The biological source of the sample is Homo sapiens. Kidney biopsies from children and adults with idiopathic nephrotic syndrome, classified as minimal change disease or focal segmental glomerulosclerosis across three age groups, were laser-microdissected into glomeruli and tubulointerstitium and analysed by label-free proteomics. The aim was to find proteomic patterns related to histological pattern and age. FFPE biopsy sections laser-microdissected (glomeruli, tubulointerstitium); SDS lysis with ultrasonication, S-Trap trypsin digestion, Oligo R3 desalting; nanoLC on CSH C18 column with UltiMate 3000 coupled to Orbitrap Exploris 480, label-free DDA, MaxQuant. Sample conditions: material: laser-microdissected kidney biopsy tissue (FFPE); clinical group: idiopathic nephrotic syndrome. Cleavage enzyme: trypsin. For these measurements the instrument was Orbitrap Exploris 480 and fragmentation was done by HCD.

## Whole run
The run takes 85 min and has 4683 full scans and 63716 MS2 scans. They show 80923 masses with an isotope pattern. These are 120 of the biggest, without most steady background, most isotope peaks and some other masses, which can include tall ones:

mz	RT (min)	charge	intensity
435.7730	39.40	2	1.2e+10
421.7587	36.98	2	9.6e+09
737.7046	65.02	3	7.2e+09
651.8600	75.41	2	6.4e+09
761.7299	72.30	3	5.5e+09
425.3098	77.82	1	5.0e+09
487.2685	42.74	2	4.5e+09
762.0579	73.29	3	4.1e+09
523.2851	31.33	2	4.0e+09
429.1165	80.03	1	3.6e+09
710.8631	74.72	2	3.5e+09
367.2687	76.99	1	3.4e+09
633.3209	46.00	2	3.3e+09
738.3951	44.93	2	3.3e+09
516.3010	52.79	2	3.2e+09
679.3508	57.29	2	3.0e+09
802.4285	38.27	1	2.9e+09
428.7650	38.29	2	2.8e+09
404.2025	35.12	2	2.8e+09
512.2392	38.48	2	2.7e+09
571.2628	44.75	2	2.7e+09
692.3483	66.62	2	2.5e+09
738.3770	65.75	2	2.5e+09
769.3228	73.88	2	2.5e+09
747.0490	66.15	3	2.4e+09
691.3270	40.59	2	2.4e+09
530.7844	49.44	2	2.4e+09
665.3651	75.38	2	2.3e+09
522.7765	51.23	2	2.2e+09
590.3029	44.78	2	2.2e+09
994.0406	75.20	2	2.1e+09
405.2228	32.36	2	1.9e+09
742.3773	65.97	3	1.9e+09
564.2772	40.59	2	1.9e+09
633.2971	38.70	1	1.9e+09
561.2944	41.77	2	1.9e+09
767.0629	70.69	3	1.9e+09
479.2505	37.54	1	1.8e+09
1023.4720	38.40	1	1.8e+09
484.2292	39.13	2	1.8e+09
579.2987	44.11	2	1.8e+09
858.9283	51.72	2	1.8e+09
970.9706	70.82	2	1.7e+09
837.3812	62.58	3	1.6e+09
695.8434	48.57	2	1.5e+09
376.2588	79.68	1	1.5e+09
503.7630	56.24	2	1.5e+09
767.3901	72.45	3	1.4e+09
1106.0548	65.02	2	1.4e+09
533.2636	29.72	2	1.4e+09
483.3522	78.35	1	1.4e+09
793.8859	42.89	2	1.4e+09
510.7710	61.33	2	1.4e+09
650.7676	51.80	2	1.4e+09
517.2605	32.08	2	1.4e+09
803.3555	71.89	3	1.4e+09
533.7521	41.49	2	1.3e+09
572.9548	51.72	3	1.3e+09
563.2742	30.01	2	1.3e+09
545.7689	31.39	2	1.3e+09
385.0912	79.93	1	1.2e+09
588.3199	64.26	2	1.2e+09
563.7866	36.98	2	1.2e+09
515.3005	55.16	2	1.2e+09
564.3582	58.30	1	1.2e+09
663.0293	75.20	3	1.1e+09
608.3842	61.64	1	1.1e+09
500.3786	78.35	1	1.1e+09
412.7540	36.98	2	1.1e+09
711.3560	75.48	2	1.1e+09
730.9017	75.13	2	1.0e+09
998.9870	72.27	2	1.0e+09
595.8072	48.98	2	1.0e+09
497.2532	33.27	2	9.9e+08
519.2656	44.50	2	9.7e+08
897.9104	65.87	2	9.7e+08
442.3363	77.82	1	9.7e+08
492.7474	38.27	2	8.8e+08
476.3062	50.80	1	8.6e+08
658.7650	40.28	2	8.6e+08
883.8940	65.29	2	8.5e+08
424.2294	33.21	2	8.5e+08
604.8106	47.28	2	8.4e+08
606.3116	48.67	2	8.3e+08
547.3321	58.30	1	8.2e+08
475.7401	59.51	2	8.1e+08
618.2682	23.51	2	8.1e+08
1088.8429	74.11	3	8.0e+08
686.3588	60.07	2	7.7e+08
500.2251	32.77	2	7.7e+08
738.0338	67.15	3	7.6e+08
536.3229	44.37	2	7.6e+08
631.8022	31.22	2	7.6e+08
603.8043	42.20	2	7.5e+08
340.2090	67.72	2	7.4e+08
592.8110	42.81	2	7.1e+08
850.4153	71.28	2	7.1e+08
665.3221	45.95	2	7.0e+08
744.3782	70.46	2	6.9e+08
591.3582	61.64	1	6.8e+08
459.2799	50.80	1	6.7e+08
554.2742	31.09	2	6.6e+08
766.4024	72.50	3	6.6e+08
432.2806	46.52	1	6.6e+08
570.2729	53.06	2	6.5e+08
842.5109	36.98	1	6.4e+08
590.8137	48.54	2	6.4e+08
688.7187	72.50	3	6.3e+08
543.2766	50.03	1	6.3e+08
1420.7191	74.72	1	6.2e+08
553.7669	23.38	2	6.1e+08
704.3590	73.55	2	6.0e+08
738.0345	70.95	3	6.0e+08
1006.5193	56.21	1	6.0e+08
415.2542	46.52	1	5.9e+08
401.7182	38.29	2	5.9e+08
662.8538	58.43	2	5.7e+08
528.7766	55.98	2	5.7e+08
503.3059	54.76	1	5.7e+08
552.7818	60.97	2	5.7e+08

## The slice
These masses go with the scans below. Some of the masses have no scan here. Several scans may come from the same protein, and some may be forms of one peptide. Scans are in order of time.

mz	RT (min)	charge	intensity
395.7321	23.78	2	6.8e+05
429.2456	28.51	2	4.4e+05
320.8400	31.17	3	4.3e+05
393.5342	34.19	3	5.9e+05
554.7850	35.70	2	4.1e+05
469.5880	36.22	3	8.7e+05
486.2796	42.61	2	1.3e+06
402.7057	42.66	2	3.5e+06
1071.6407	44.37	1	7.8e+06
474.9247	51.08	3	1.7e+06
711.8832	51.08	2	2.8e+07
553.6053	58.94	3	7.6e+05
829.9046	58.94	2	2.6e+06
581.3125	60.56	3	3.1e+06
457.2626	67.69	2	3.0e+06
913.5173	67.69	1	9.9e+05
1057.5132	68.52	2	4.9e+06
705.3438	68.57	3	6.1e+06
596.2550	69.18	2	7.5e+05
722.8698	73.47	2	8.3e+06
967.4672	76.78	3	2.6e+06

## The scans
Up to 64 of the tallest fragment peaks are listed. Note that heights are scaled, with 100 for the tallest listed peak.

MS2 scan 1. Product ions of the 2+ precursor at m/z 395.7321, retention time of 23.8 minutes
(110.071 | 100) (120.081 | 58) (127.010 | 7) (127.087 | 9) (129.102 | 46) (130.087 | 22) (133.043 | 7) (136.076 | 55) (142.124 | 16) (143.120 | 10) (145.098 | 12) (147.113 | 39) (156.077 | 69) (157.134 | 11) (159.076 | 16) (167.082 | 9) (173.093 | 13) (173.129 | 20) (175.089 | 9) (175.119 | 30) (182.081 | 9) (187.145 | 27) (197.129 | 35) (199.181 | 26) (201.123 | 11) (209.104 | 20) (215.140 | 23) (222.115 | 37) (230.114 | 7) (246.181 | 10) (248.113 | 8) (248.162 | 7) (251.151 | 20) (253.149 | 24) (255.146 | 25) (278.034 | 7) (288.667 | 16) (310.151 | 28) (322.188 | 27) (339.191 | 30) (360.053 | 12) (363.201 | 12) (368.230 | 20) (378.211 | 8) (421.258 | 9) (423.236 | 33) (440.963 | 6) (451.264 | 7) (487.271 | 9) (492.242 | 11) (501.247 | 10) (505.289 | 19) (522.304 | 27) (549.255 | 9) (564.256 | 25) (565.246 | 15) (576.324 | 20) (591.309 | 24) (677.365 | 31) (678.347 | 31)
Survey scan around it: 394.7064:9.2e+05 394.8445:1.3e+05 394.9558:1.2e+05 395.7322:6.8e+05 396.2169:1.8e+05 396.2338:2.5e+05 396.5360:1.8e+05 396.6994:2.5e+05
Annotated peaks: y1 +H = 156.077, y2 +V = 255.146, y3 +L = 368.230, y4 +H = 505.289, y4(2+) = 253.149, y5 +A = 576.324, y5(2+) = 288.667, y6 +T = 677.365, y6(2+) = 339.191, b2 +IT = 215.140, b4 +AH = 423.236, b2-H2O = 197.129, a2 = 187.145, int(TAH) = 310.151, int(AHL) = 322.188, int(AHLV) = 421.258, immonium H = 110.071
Interpretation: ITAHLVH (99%)
Protein: 3-ketoacyl-CoA thiolase, mitochondrial (ACAA2, P42765)

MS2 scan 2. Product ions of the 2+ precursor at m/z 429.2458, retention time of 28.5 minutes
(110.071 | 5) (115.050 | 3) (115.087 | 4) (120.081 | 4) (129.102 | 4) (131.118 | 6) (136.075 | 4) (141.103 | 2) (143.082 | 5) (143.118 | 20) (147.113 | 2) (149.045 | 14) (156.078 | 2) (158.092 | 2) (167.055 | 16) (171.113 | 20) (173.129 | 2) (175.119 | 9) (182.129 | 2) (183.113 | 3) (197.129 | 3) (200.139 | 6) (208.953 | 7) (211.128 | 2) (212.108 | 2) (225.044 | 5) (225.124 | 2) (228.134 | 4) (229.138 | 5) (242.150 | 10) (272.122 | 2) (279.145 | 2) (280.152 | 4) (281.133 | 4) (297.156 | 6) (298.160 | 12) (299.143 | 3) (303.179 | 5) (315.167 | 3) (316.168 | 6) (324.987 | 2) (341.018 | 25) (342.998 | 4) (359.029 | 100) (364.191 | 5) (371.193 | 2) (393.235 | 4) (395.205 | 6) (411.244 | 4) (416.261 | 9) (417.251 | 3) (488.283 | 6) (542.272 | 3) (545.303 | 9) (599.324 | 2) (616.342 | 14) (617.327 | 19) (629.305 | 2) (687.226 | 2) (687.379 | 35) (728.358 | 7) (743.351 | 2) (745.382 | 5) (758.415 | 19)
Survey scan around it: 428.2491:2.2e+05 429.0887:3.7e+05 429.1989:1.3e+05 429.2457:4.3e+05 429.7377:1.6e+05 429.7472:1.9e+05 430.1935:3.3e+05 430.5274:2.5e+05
Annotated peaks: y1 +R = 175.119, y3 +GA = 303.179, y4 +L = 416.261, y5 +E = 545.303, y6 +A = 616.342, y7 +A = 687.379, y8 +A = 758.415, b2 +VA = 171.113, b3 +A = 242.150, y1-NH3 = 158.092, a2 = 143.118, int(AAE) = 272.122, int(AELG) = 371.193
Interpretation: VAAAELGAR (99%)
Protein: 5-hydroxymethyl-dUMP N-hydrolase (DNPH1, O43598)

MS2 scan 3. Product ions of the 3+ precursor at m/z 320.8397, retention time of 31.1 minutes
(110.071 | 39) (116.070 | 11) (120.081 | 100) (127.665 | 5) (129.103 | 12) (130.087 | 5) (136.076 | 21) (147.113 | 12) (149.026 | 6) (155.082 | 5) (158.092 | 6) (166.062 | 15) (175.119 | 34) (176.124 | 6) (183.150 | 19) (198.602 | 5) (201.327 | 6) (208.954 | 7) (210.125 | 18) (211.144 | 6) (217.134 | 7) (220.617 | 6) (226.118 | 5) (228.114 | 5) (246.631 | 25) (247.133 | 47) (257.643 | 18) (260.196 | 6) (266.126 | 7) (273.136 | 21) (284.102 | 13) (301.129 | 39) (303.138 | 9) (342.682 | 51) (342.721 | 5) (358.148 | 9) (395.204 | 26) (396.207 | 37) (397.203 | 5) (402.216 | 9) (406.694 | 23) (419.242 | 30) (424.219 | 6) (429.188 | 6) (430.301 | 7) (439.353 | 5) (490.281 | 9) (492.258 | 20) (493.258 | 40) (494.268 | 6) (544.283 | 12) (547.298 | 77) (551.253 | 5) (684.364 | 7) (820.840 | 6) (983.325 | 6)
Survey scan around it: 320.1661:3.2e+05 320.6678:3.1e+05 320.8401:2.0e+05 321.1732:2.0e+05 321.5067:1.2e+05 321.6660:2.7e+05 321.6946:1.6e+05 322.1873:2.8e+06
Annotated peaks: y1 +R = 175.119, y3 +PF = 419.242, y3(2+) = 210.125, y4 +A = 490.281, y5 +G = 547.298, y6 +H = 684.364, y6(2+) = 342.682, y7(2+) +Y = 424.219, y1-NH3 = 158.092, y3-NH3 = 402.216, b3-H2O = 396.207, b3-H2O(2+) = 198.602, int(GAP) = 226.118, int(HGA) = 266.126, int(YH-CO) = 273.136, int(YH) = 301.129, int(YHGA) = 429.188, immonium H = 110.071, immonium F = 120.081, immonium Y = 136.076, y1 iso1 = 176.124
Interpretation: LYHGAPFR (99%)
Protein: Guanidino acid hydrolase, mitochondrial (AGMAT, Q9BSE5)

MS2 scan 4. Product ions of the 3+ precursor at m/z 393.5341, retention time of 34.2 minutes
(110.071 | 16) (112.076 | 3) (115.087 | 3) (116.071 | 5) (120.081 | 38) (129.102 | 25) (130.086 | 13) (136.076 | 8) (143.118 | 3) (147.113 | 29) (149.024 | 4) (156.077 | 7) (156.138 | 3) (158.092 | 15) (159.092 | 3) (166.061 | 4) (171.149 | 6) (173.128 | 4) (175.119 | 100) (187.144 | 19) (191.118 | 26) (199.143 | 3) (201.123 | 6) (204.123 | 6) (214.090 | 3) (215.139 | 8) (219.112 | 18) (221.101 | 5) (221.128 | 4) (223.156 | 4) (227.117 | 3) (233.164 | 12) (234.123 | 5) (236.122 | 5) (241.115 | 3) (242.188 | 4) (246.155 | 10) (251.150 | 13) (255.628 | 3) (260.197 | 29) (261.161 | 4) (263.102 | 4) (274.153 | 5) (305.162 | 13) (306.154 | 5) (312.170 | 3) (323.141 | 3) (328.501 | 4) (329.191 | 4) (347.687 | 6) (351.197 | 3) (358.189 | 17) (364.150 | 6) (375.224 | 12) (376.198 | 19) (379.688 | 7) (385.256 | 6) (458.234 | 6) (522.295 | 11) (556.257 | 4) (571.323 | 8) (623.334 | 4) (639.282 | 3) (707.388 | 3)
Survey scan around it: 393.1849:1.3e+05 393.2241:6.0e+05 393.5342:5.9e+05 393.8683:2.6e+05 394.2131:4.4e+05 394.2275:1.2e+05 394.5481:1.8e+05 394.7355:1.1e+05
Annotated peaks: y1 +K = 147.113, y2 +L = 260.197, y3 +D = 375.224, y4 +F = 522.295, y5 +T = 623.334, y5(2+) = 312.170, b2 +LH = 251.150, b5 +M[Oxidation]TG = 556.257, y1-H2O = 129.102, y1-NH3 = 130.086, y2-H2O = 242.188, b4-H2O(2+) = 241.115, b6-H2O = 639.282, a2 = 223.156, int(TFD) = 364.150, immonium H = 110.071, immonium F = 120.081
Interpretation: LHM[Oxidation]TGTFDLK (99%)
Protein: Serpin A12 (SERPINA12, Q8IW75)

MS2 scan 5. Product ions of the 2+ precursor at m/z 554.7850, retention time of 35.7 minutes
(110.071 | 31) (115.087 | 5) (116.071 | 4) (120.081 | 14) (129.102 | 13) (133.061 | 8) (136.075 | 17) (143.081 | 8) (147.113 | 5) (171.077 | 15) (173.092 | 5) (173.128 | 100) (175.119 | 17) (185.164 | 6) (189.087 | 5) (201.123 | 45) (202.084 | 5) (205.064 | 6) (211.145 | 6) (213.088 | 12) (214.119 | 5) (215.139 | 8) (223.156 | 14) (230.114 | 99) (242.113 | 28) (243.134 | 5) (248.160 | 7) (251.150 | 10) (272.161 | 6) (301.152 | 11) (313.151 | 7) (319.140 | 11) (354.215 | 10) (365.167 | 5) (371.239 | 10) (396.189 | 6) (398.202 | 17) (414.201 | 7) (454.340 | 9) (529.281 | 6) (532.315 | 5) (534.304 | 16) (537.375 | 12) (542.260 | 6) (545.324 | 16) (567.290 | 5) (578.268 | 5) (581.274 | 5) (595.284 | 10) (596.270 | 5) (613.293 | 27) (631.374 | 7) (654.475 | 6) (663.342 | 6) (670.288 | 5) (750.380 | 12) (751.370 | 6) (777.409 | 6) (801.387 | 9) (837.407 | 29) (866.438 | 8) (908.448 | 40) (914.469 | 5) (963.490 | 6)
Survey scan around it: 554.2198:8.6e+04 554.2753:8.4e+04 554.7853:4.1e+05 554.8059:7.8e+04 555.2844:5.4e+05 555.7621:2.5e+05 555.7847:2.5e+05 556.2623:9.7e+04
Annotated peaks: y1 +R = 175.119, y3 +PV = 371.239, y4 +Y = 534.304, y5 +E = 663.342, y6 +S = 750.380, y7 +S = 837.407, y8 +A = 908.448, b2 +SL = 201.123, b3 +A = 272.161, y3-NH3 = 354.215, a2 = 173.128, immonium Y = 136.075
Interpretation: SLASSEYPVR (99%)
Protein: Galactokinase (GALK1, P51570)

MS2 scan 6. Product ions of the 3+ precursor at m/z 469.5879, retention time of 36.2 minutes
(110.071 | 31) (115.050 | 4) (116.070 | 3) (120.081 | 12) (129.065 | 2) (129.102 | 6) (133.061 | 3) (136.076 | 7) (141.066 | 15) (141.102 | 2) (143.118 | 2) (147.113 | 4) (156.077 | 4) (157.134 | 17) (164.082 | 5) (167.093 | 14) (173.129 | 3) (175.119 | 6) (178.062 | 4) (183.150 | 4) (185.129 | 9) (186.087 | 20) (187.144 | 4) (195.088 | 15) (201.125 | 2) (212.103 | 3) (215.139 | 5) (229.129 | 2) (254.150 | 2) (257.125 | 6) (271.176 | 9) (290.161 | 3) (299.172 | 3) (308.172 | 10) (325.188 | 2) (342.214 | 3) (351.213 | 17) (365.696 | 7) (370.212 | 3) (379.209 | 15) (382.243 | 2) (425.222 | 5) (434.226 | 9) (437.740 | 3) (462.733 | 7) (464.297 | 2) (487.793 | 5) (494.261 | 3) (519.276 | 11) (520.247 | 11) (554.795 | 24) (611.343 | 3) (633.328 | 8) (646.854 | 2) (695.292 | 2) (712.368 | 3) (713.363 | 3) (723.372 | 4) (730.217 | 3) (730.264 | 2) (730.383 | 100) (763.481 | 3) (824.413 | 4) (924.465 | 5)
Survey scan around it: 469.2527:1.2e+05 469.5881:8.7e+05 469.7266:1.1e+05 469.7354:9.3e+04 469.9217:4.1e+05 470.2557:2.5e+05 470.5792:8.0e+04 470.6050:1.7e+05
Annotated peaks: y1 +R = 175.119, y6 = 520.247, y7 +L = 633.328, y8 +P = 730.383, y8(2+) = 365.696, y9(2+) +H = 434.226, y10 +G = 924.465, y10(2+) = 462.733, y11(2+) +L = 519.276, y12(2+) +A = 554.795, y13(2+) +I = 611.343, y14(2+) +A = 646.854, b2 +GG = 115.050, b3 +A = 186.087, b4 +I = 299.172, b5 +A = 370.212, y8-H2O = 712.368, y8-NH3 = 713.363, y9-H2O(2+) = 425.222, a4 = 271.176, a5 = 342.214, int(GA) = 129.065, int(AI-CO) = 157.134, int(GH-CO) = 167.093, int(AI) = 185.129, int(GH) = 195.088, int(LGH) = 308.172, int(PLGG) = 325.188, int(ALGH) = 379.209, immonium H = 110.071
Interpretation: GGAIALGHPLGGSGSR (99%)
Protein: 3-ketoacyl-CoA thiolase, mitochondrial (ACAA2, P42765)

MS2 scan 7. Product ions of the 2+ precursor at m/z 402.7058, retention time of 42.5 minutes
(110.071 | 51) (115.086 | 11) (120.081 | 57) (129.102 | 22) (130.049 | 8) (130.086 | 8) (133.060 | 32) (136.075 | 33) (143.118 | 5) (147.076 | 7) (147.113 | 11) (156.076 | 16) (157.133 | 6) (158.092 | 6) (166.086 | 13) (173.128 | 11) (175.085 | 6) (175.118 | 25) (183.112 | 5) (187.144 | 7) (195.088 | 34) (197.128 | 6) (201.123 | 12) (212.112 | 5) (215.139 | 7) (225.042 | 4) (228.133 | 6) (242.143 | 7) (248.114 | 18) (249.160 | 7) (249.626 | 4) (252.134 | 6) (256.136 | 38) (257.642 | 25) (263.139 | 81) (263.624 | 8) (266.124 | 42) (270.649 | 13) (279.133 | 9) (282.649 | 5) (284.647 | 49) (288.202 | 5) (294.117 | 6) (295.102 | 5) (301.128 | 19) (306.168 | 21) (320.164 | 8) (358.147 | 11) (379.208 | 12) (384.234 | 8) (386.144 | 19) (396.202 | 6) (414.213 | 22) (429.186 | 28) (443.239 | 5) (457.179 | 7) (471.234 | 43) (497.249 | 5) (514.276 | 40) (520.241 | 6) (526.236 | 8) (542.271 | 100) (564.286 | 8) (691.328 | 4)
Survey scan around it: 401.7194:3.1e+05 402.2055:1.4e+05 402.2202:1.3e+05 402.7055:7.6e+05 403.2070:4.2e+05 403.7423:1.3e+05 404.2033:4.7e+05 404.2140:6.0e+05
Annotated peaks: y1 +F = 166.086, y2 +P = 263.139, b3 +LYH = 414.213, b4 +G = 471.234, b5 +A = 542.271, b6(2+) +P = 320.164, b3-H2O = 396.202, a2 = 249.160, a4 = 443.239, a5 = 514.276, int(HGA) = 266.124, int(YHG) = 358.147, int(YHGA) = 429.186, immonium H = 110.071, immonium F = 120.081, immonium Y = 136.075
Interpretation: LYHGAPF (95%)
Protein: Guanidino acid hydrolase, mitochondrial (AGMAT, Q9BSE5)

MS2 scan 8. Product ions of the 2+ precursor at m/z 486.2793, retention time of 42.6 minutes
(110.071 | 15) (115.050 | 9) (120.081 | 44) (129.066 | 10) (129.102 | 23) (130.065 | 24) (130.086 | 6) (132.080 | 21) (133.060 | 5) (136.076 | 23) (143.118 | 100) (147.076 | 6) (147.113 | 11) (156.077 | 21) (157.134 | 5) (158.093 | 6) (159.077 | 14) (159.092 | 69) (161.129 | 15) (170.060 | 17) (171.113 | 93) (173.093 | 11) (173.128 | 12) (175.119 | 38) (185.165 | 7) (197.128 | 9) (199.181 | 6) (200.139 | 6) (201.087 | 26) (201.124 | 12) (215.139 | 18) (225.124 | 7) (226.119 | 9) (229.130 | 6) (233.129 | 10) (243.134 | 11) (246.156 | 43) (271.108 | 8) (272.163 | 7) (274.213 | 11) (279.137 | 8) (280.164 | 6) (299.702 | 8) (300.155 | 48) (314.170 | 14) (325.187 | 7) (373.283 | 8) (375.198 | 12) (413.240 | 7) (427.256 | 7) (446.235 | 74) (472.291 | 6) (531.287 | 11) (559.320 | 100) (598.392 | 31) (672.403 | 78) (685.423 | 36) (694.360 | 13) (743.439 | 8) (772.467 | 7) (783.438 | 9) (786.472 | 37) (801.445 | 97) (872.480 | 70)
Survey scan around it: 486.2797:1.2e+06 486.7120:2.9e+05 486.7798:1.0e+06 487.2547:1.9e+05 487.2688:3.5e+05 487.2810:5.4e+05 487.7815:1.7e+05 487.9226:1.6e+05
Annotated peaks: y1 +R = 175.119, y2 +A = 246.156, y3 +E = 375.198, y4 +A = 446.235, y5 +L = 559.320, y5(2+) = 280.164, y6 +L = 672.403, y7 +E = 801.445, y8 +A = 872.480, b2 +VA = 171.113, b3 +E = 300.155, b4 +L = 413.240, y1-NH3 = 158.093, y2-NH3 = 229.130, y7-H2O = 783.438, a2 = 143.118, a3 = 272.163, int(AE-CO) = 173.093, int(AE) = 201.087, int(EL-CO) = 215.139, int(EL-H2O) = 225.124, int(EL) = 243.134, int(AEL) = 314.170, int(AELL) = 427.256
Interpretation: VAELLAEAR (99%)
Protein: Galactokinase (GALK1, P51570)

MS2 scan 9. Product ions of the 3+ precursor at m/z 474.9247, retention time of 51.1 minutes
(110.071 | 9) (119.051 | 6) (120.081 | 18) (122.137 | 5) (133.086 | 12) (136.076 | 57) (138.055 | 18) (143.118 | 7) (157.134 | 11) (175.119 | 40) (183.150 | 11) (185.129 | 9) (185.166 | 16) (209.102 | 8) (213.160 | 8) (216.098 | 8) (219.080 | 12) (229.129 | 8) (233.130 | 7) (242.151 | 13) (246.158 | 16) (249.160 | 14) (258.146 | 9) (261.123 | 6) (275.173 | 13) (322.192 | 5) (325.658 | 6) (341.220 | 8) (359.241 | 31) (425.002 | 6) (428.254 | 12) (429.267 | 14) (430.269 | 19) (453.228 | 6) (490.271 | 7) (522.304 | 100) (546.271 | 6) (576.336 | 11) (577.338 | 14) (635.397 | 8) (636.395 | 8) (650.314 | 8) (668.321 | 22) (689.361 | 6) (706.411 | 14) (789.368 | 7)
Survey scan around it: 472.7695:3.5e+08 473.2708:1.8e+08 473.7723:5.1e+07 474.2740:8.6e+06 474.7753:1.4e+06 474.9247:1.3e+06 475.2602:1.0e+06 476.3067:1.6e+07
Annotated peaks: y1 +R = 175.119, y2 +A = 246.158, y3 +L = 359.241, y4 +Y = 522.304, y5 +I = 635.397, b2 +VL = 213.160, b3 +Q = 341.220, b4 +S = 428.254, y2-NH3 = 229.129, a2 = 185.166, int(AI-CO) = 157.134, int(AI) = 185.129, int(QS) = 216.098, int(LQ) = 242.151, immonium Y = 136.076
Interpretation: VLQSSSDAIYLAR (99%)
Protein: 3-ketoacyl-CoA thiolase, mitochondrial (ACAA2, P42765)

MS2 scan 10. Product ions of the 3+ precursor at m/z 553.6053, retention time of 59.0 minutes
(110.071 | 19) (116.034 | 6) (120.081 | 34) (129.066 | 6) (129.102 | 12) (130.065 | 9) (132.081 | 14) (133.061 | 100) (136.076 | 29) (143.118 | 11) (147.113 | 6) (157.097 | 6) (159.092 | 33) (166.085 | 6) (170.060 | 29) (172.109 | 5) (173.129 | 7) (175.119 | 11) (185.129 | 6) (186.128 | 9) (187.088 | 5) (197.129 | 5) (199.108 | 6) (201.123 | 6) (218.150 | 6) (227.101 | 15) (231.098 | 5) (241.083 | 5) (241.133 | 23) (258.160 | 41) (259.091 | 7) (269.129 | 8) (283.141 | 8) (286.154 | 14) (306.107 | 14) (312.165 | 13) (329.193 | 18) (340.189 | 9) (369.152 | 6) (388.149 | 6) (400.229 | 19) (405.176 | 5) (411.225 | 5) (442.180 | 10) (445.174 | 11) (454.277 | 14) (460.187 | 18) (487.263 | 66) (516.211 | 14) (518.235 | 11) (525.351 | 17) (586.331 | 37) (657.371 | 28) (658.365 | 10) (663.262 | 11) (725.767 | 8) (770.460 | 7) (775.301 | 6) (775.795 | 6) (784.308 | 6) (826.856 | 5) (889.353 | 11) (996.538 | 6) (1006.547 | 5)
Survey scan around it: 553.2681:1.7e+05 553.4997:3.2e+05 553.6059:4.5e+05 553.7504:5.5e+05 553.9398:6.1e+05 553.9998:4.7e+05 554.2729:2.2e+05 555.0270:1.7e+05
Annotated peaks: y1 +R = 175.119, y3 +PG = 329.193, y4 +A = 400.229, y5 +S = 487.263, y6 +V = 586.331, y7 +A = 657.371, y8 +L = 770.460, y10 +PE = 996.538, b2 +EE = 259.091, b6 = 663.262, b8 +PE = 889.353, y3-NH3 = 312.165, b2-H2O = 241.083, b3-H2O = 388.149, b4-H2O = 445.174, b5-H2O = 516.211, a2 = 231.098, int(PEL) = 340.189, int(EFGA) = 405.176, int(PELA) = 411.225, immonium F = 120.081
Interpretation: EEFGAEPELAVSAPGR (99%)
Protein: Galactokinase (GALK1, P51570)

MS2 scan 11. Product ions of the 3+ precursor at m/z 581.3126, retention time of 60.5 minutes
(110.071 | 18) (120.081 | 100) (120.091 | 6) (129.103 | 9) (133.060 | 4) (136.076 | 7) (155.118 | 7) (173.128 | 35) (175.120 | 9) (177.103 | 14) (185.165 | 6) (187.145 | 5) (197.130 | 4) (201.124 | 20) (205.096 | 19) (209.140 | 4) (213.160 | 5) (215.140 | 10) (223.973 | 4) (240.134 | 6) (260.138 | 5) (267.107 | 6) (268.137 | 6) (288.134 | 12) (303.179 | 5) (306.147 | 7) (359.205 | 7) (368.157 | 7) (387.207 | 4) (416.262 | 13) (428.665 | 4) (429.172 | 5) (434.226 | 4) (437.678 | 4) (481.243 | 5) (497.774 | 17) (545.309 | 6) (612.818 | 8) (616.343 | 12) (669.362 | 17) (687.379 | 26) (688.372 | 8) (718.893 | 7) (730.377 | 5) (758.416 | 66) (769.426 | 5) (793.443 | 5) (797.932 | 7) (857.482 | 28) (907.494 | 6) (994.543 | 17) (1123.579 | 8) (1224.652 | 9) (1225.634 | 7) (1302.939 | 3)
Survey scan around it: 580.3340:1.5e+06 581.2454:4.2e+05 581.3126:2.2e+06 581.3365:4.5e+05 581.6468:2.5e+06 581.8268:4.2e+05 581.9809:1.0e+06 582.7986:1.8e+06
Against scan 2, the neutral mass is about 884.44 Da heavier. Shared peaks include that scan's y1, y3, y4, y5, y6, y7 and y8.
Annotated peaks: y1 +R = 175.120, y3 +GA = 303.179, y4 +L = 416.262, y5 +E = 545.309, y6 +A = 616.343, y7 +A = 687.379, y8 +A = 758.416, y9 +V = 857.482, y10 +H = 994.543, y10(2+) = 497.774, y11 +E = 1123.579, y12 +T = 1224.652, y12(2+) = 612.818, y13(2+) +L = 669.362, y14(2+) +V = 718.893, y15(2+) +T = 769.426, y16(2+) +G = 797.932, b2 +FG = 205.096, b3 +T = 306.147, b3-H2O = 288.134, b4-H2O = 387.207, b7-H2O = 730.377, b8-H2O(2+) = 434.226, a2 = 177.103, int(TV-CO) = 173.128, int(VL-CO) = 185.165, int(LT-CO) = 187.145, int(LT-H2O) = 197.130, int(TV) = 201.124, int(VL) = 213.160, int(LT) = 215.140, int(EH) = 267.107, int(TEH) = 368.157, int(LTEH) = 481.243, immonium H = 110.071, immonium F = 120.081
Interpretation: FGTVLTEHVAAAELGAR (99%)
Protein: 5-hydroxymethyl-dUMP N-hydrolase (DNPH1, O43598)

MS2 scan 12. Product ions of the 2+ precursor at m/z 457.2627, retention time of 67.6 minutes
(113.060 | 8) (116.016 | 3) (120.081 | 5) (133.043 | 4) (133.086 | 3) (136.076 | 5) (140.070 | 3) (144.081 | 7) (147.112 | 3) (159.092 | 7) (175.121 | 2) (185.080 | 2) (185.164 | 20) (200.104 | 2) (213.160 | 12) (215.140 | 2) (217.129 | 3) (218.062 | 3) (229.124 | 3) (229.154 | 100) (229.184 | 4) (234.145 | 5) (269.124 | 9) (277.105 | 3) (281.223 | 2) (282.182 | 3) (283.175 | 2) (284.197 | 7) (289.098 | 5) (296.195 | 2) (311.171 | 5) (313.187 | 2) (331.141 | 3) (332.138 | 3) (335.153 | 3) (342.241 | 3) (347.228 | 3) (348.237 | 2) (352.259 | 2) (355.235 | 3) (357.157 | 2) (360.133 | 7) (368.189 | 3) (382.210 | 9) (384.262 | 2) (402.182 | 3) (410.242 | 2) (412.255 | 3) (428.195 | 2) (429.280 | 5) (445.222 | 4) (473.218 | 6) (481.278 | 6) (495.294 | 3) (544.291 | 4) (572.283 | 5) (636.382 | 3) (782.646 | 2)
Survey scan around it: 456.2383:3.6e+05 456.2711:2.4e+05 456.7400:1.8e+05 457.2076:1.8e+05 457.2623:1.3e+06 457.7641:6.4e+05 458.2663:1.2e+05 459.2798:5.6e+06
Annotated peaks: y2 +PL = 229.154, y3 +I = 342.241, b2 +IV = 213.160, b3 +A = 284.197, b4 +A = 355.235, b5 +G = 412.255, b6 +C[Carbamidomethyl] = 572.283, a2 = 185.164, a5 = 384.262, a6 = 544.291, int(AAG) = 200.104, int(AGC[Carbamidomethyl]) = 289.098, int(GC[Carbamidomethyl]I) = 331.141, int(AAGC[Carbamidomethyl]) = 360.133, int(AGC[Carbamidomethyl]I) = 402.182, int(GC[Carbamidomethyl]IP) = 428.195, immonium C(cam) = 133.043
Interpretation: IVAAGC[Carbamidomethyl]IPL (99%)
Protein: Guanidino acid hydrolase, mitochondrial (AGMAT, Q9BSE5)

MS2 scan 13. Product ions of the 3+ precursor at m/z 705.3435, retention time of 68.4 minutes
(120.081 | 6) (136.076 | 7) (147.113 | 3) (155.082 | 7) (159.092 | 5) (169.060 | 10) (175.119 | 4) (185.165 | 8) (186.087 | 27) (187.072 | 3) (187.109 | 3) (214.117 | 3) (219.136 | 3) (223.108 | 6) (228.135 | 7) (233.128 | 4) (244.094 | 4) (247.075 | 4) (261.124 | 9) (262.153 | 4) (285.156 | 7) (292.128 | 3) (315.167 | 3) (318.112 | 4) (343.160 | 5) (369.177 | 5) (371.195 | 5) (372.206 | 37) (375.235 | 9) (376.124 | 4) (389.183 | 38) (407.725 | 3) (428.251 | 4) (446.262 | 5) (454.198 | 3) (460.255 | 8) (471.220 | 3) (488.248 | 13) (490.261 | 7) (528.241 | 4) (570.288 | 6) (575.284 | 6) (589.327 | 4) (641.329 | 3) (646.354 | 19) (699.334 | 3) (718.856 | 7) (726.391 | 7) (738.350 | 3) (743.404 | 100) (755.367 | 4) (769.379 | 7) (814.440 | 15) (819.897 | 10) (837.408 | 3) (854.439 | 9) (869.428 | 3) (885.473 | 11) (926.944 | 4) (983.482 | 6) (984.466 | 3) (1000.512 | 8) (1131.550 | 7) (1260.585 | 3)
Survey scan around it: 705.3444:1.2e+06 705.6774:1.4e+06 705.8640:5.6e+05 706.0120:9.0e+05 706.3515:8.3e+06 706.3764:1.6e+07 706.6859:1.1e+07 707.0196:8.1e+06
Annotated peaks: y1 +R = 175.119, y2 +S = 262.153, y3 +L = 375.235, y4 +D = 490.261, y5 +V = 589.327, y6 +G = 646.354, y7 +P = 743.404, y7(2+) = 372.206, y8 +A = 814.440, y8(2+) = 407.725, y9 +A = 885.473, y10 +D = 1000.512, y11 +M = 1131.550, y12 +E = 1260.585, b2 +GQ = 186.087, b3 +V = 285.156, b6 +GGE = 528.241, b7 +I = 641.329, b8 +N = 755.367, b9 +V = 854.439, b10 +E = 983.482, y6-NH3(2+) = 315.167, b2-NH3 = 169.060, b8-NH3 = 738.350, b9-NH3 = 837.408, precursor-H2O(3+) = 699.334, int(PG) = 155.082, int(GE) = 187.072, int(NV) = 214.117, int(QV) = 228.135, int(GGE) = 244.094, int(MD) = 247.075, int(MDA) = 318.112, int(NVE) = 343.160, int(PGVD) = 369.177
Interpretation: GQVGGEINVEMDAAPGVDLSR (99%)
Protein: Keratin, type I cytoskeletal 17 (KRT17, Q04695) (or a close relative), a common contaminant

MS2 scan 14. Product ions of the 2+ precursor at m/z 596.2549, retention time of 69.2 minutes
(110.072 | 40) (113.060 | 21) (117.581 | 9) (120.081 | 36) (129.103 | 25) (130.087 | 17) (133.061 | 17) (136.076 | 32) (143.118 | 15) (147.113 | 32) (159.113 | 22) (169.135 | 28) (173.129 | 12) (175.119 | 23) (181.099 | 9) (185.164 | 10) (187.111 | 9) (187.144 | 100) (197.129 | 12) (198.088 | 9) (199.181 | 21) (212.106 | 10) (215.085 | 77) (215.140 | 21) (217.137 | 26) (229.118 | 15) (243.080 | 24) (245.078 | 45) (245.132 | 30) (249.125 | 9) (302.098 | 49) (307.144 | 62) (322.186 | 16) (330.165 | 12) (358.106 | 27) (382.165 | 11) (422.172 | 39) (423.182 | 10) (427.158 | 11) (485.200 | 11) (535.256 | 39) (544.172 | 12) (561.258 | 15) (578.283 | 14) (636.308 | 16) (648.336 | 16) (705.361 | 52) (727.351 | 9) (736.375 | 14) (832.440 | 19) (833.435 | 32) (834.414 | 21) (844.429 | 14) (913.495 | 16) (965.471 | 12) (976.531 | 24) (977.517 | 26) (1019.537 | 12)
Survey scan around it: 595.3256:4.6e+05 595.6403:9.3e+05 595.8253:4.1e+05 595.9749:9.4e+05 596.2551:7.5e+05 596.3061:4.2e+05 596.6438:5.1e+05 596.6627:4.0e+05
Annotated peaks: y1 +K = 147.113, y2 +C[Carbamidomethyl] = 307.144, y3 +D = 422.172, y4 +L = 535.256, y5 +L = 648.336, y6 +G = 705.361, b2 +C[Pyro-carbamidomethyl]V = 243.080, b3 +D = 358.106, b5 +EG = 544.172, y1-H2O = 129.103, y1-NH3 = 130.087, a2 = 215.085, int(DEG) = 302.098
Interpretation: C[Pyro-carbamidomethyl]VDEGLLDC[Carbamidomethyl]K (75%)
Protein: Guanidino acid hydrolase, mitochondrial (AGMAT, Q9BSE5), if the peptide is right

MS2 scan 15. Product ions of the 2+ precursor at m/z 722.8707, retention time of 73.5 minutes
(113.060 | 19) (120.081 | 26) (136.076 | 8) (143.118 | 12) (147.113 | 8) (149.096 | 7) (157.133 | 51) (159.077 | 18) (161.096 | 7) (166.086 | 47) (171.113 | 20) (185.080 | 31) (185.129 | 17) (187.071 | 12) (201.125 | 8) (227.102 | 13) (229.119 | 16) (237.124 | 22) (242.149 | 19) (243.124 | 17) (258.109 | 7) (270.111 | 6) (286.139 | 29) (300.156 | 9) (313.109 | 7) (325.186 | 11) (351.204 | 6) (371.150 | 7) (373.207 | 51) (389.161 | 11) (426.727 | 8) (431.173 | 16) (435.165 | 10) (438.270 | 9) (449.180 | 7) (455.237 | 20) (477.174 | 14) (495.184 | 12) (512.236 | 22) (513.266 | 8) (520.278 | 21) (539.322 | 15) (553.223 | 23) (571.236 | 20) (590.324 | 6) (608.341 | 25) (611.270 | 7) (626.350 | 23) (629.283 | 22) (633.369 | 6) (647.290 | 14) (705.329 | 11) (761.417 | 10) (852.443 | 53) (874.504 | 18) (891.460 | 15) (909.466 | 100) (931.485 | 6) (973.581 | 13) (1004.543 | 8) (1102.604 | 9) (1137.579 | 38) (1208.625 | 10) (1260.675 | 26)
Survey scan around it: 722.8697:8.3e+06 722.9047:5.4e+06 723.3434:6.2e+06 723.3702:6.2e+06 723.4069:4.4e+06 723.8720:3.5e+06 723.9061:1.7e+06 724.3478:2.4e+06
Annotated peaks: y1 +F = 166.086, y2 +A = 237.124, b4 = 438.270, b5 +T = 539.322, b6 +S = 626.350, b8 +PE = 852.443, b9 +G = 909.466, b11 +LD = 1137.579, b12 +A = 1208.625, b6-H2O = 608.341, b9-H2O = 891.460, b10-H2O = 1004.543, int(DAA) = 258.109, int(TSP) = 286.139, int(EGL) = 300.156, int(PVQ) = 325.186, int(PEGLD) = 512.236, int(PVQTS) = 513.266, immonium F = 120.081
Interpretation: LPVQTSPEGLDAAF (99%)
Protein: Guanidino acid hydrolase, mitochondrial (AGMAT, Q9BSE5)

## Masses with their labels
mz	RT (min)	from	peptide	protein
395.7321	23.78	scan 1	ITAHLVH	ACAA2
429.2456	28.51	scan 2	VAAAELGAR	DNPH1
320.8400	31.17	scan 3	LYHGAPFR	AGMAT
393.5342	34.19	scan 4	LHM[Oxidation]TGTFDLK	SERPINA12
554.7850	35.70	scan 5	SLASSEYPVR	GALK1
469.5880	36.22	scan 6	GGAIALGHPLGGSGSR	ACAA2
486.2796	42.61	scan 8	VAELLAEAR	GALK1
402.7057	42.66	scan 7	LYHGAPF	AGMAT
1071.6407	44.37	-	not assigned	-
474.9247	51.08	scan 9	VLQSSSDAIYLAR	ACAA2
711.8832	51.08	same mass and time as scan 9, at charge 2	VLQSSSDAIYLAR	ACAA2
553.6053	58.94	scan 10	EEFGAEPELAVSAPGR	GALK1
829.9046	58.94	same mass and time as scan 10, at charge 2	EEFGAEPELAVSAPGR	GALK1
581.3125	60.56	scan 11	FGTVLTEHVAAAELGAR	DNPH1
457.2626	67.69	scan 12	IVAAGC[Carbamidomethyl]IPL	AGMAT
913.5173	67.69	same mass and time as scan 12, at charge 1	IVAAGC[Carbamidomethyl]IPL	AGMAT
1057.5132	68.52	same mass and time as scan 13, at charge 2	GQVGGEINVEMDAAPGVDLSR	KRT17 (or a close relative), a contaminant
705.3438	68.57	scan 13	GQVGGEINVEMDAAPGVDLSR	KRT17 (or a close relative), a contaminant
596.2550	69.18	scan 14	C[Pyro-carbamidomethyl]VDEGLLDC[Carbamidomethyl]K (uncertain)	AGMAT, if the peptide is right
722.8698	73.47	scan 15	LPVQTSPEGLDAAF	AGMAT
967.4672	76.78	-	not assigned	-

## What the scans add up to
- Scans 1, 6 and 9: 3 peptides of 3-ketoacyl-CoA thiolase, mitochondrial (ACAA2, P42765). These scans cover residues 59-71 and 345-367 of its 397 residues.
- Scans 2 and 11: 2 peptides of 5-hydroxymethyl-dUMP N-hydrolase (DNPH1, O43598). These scans cover residues 49-65 of its 174 residues.
- Scans 3, 7, 12 and 15: 4 peptides of Guanidino acid hydrolase, mitochondrial (AGMAT, Q9BSE5). These scans cover residues 62-75, 148-156 and 199-206 of its 352 residues. Scan 14 may belong here too.
- Scans 5, 8 and 10: 3 peptides of Galactokinase (GALK1, P51570). These scans cover residues 9-17, 22-37 and 230-239 of its 392 residues.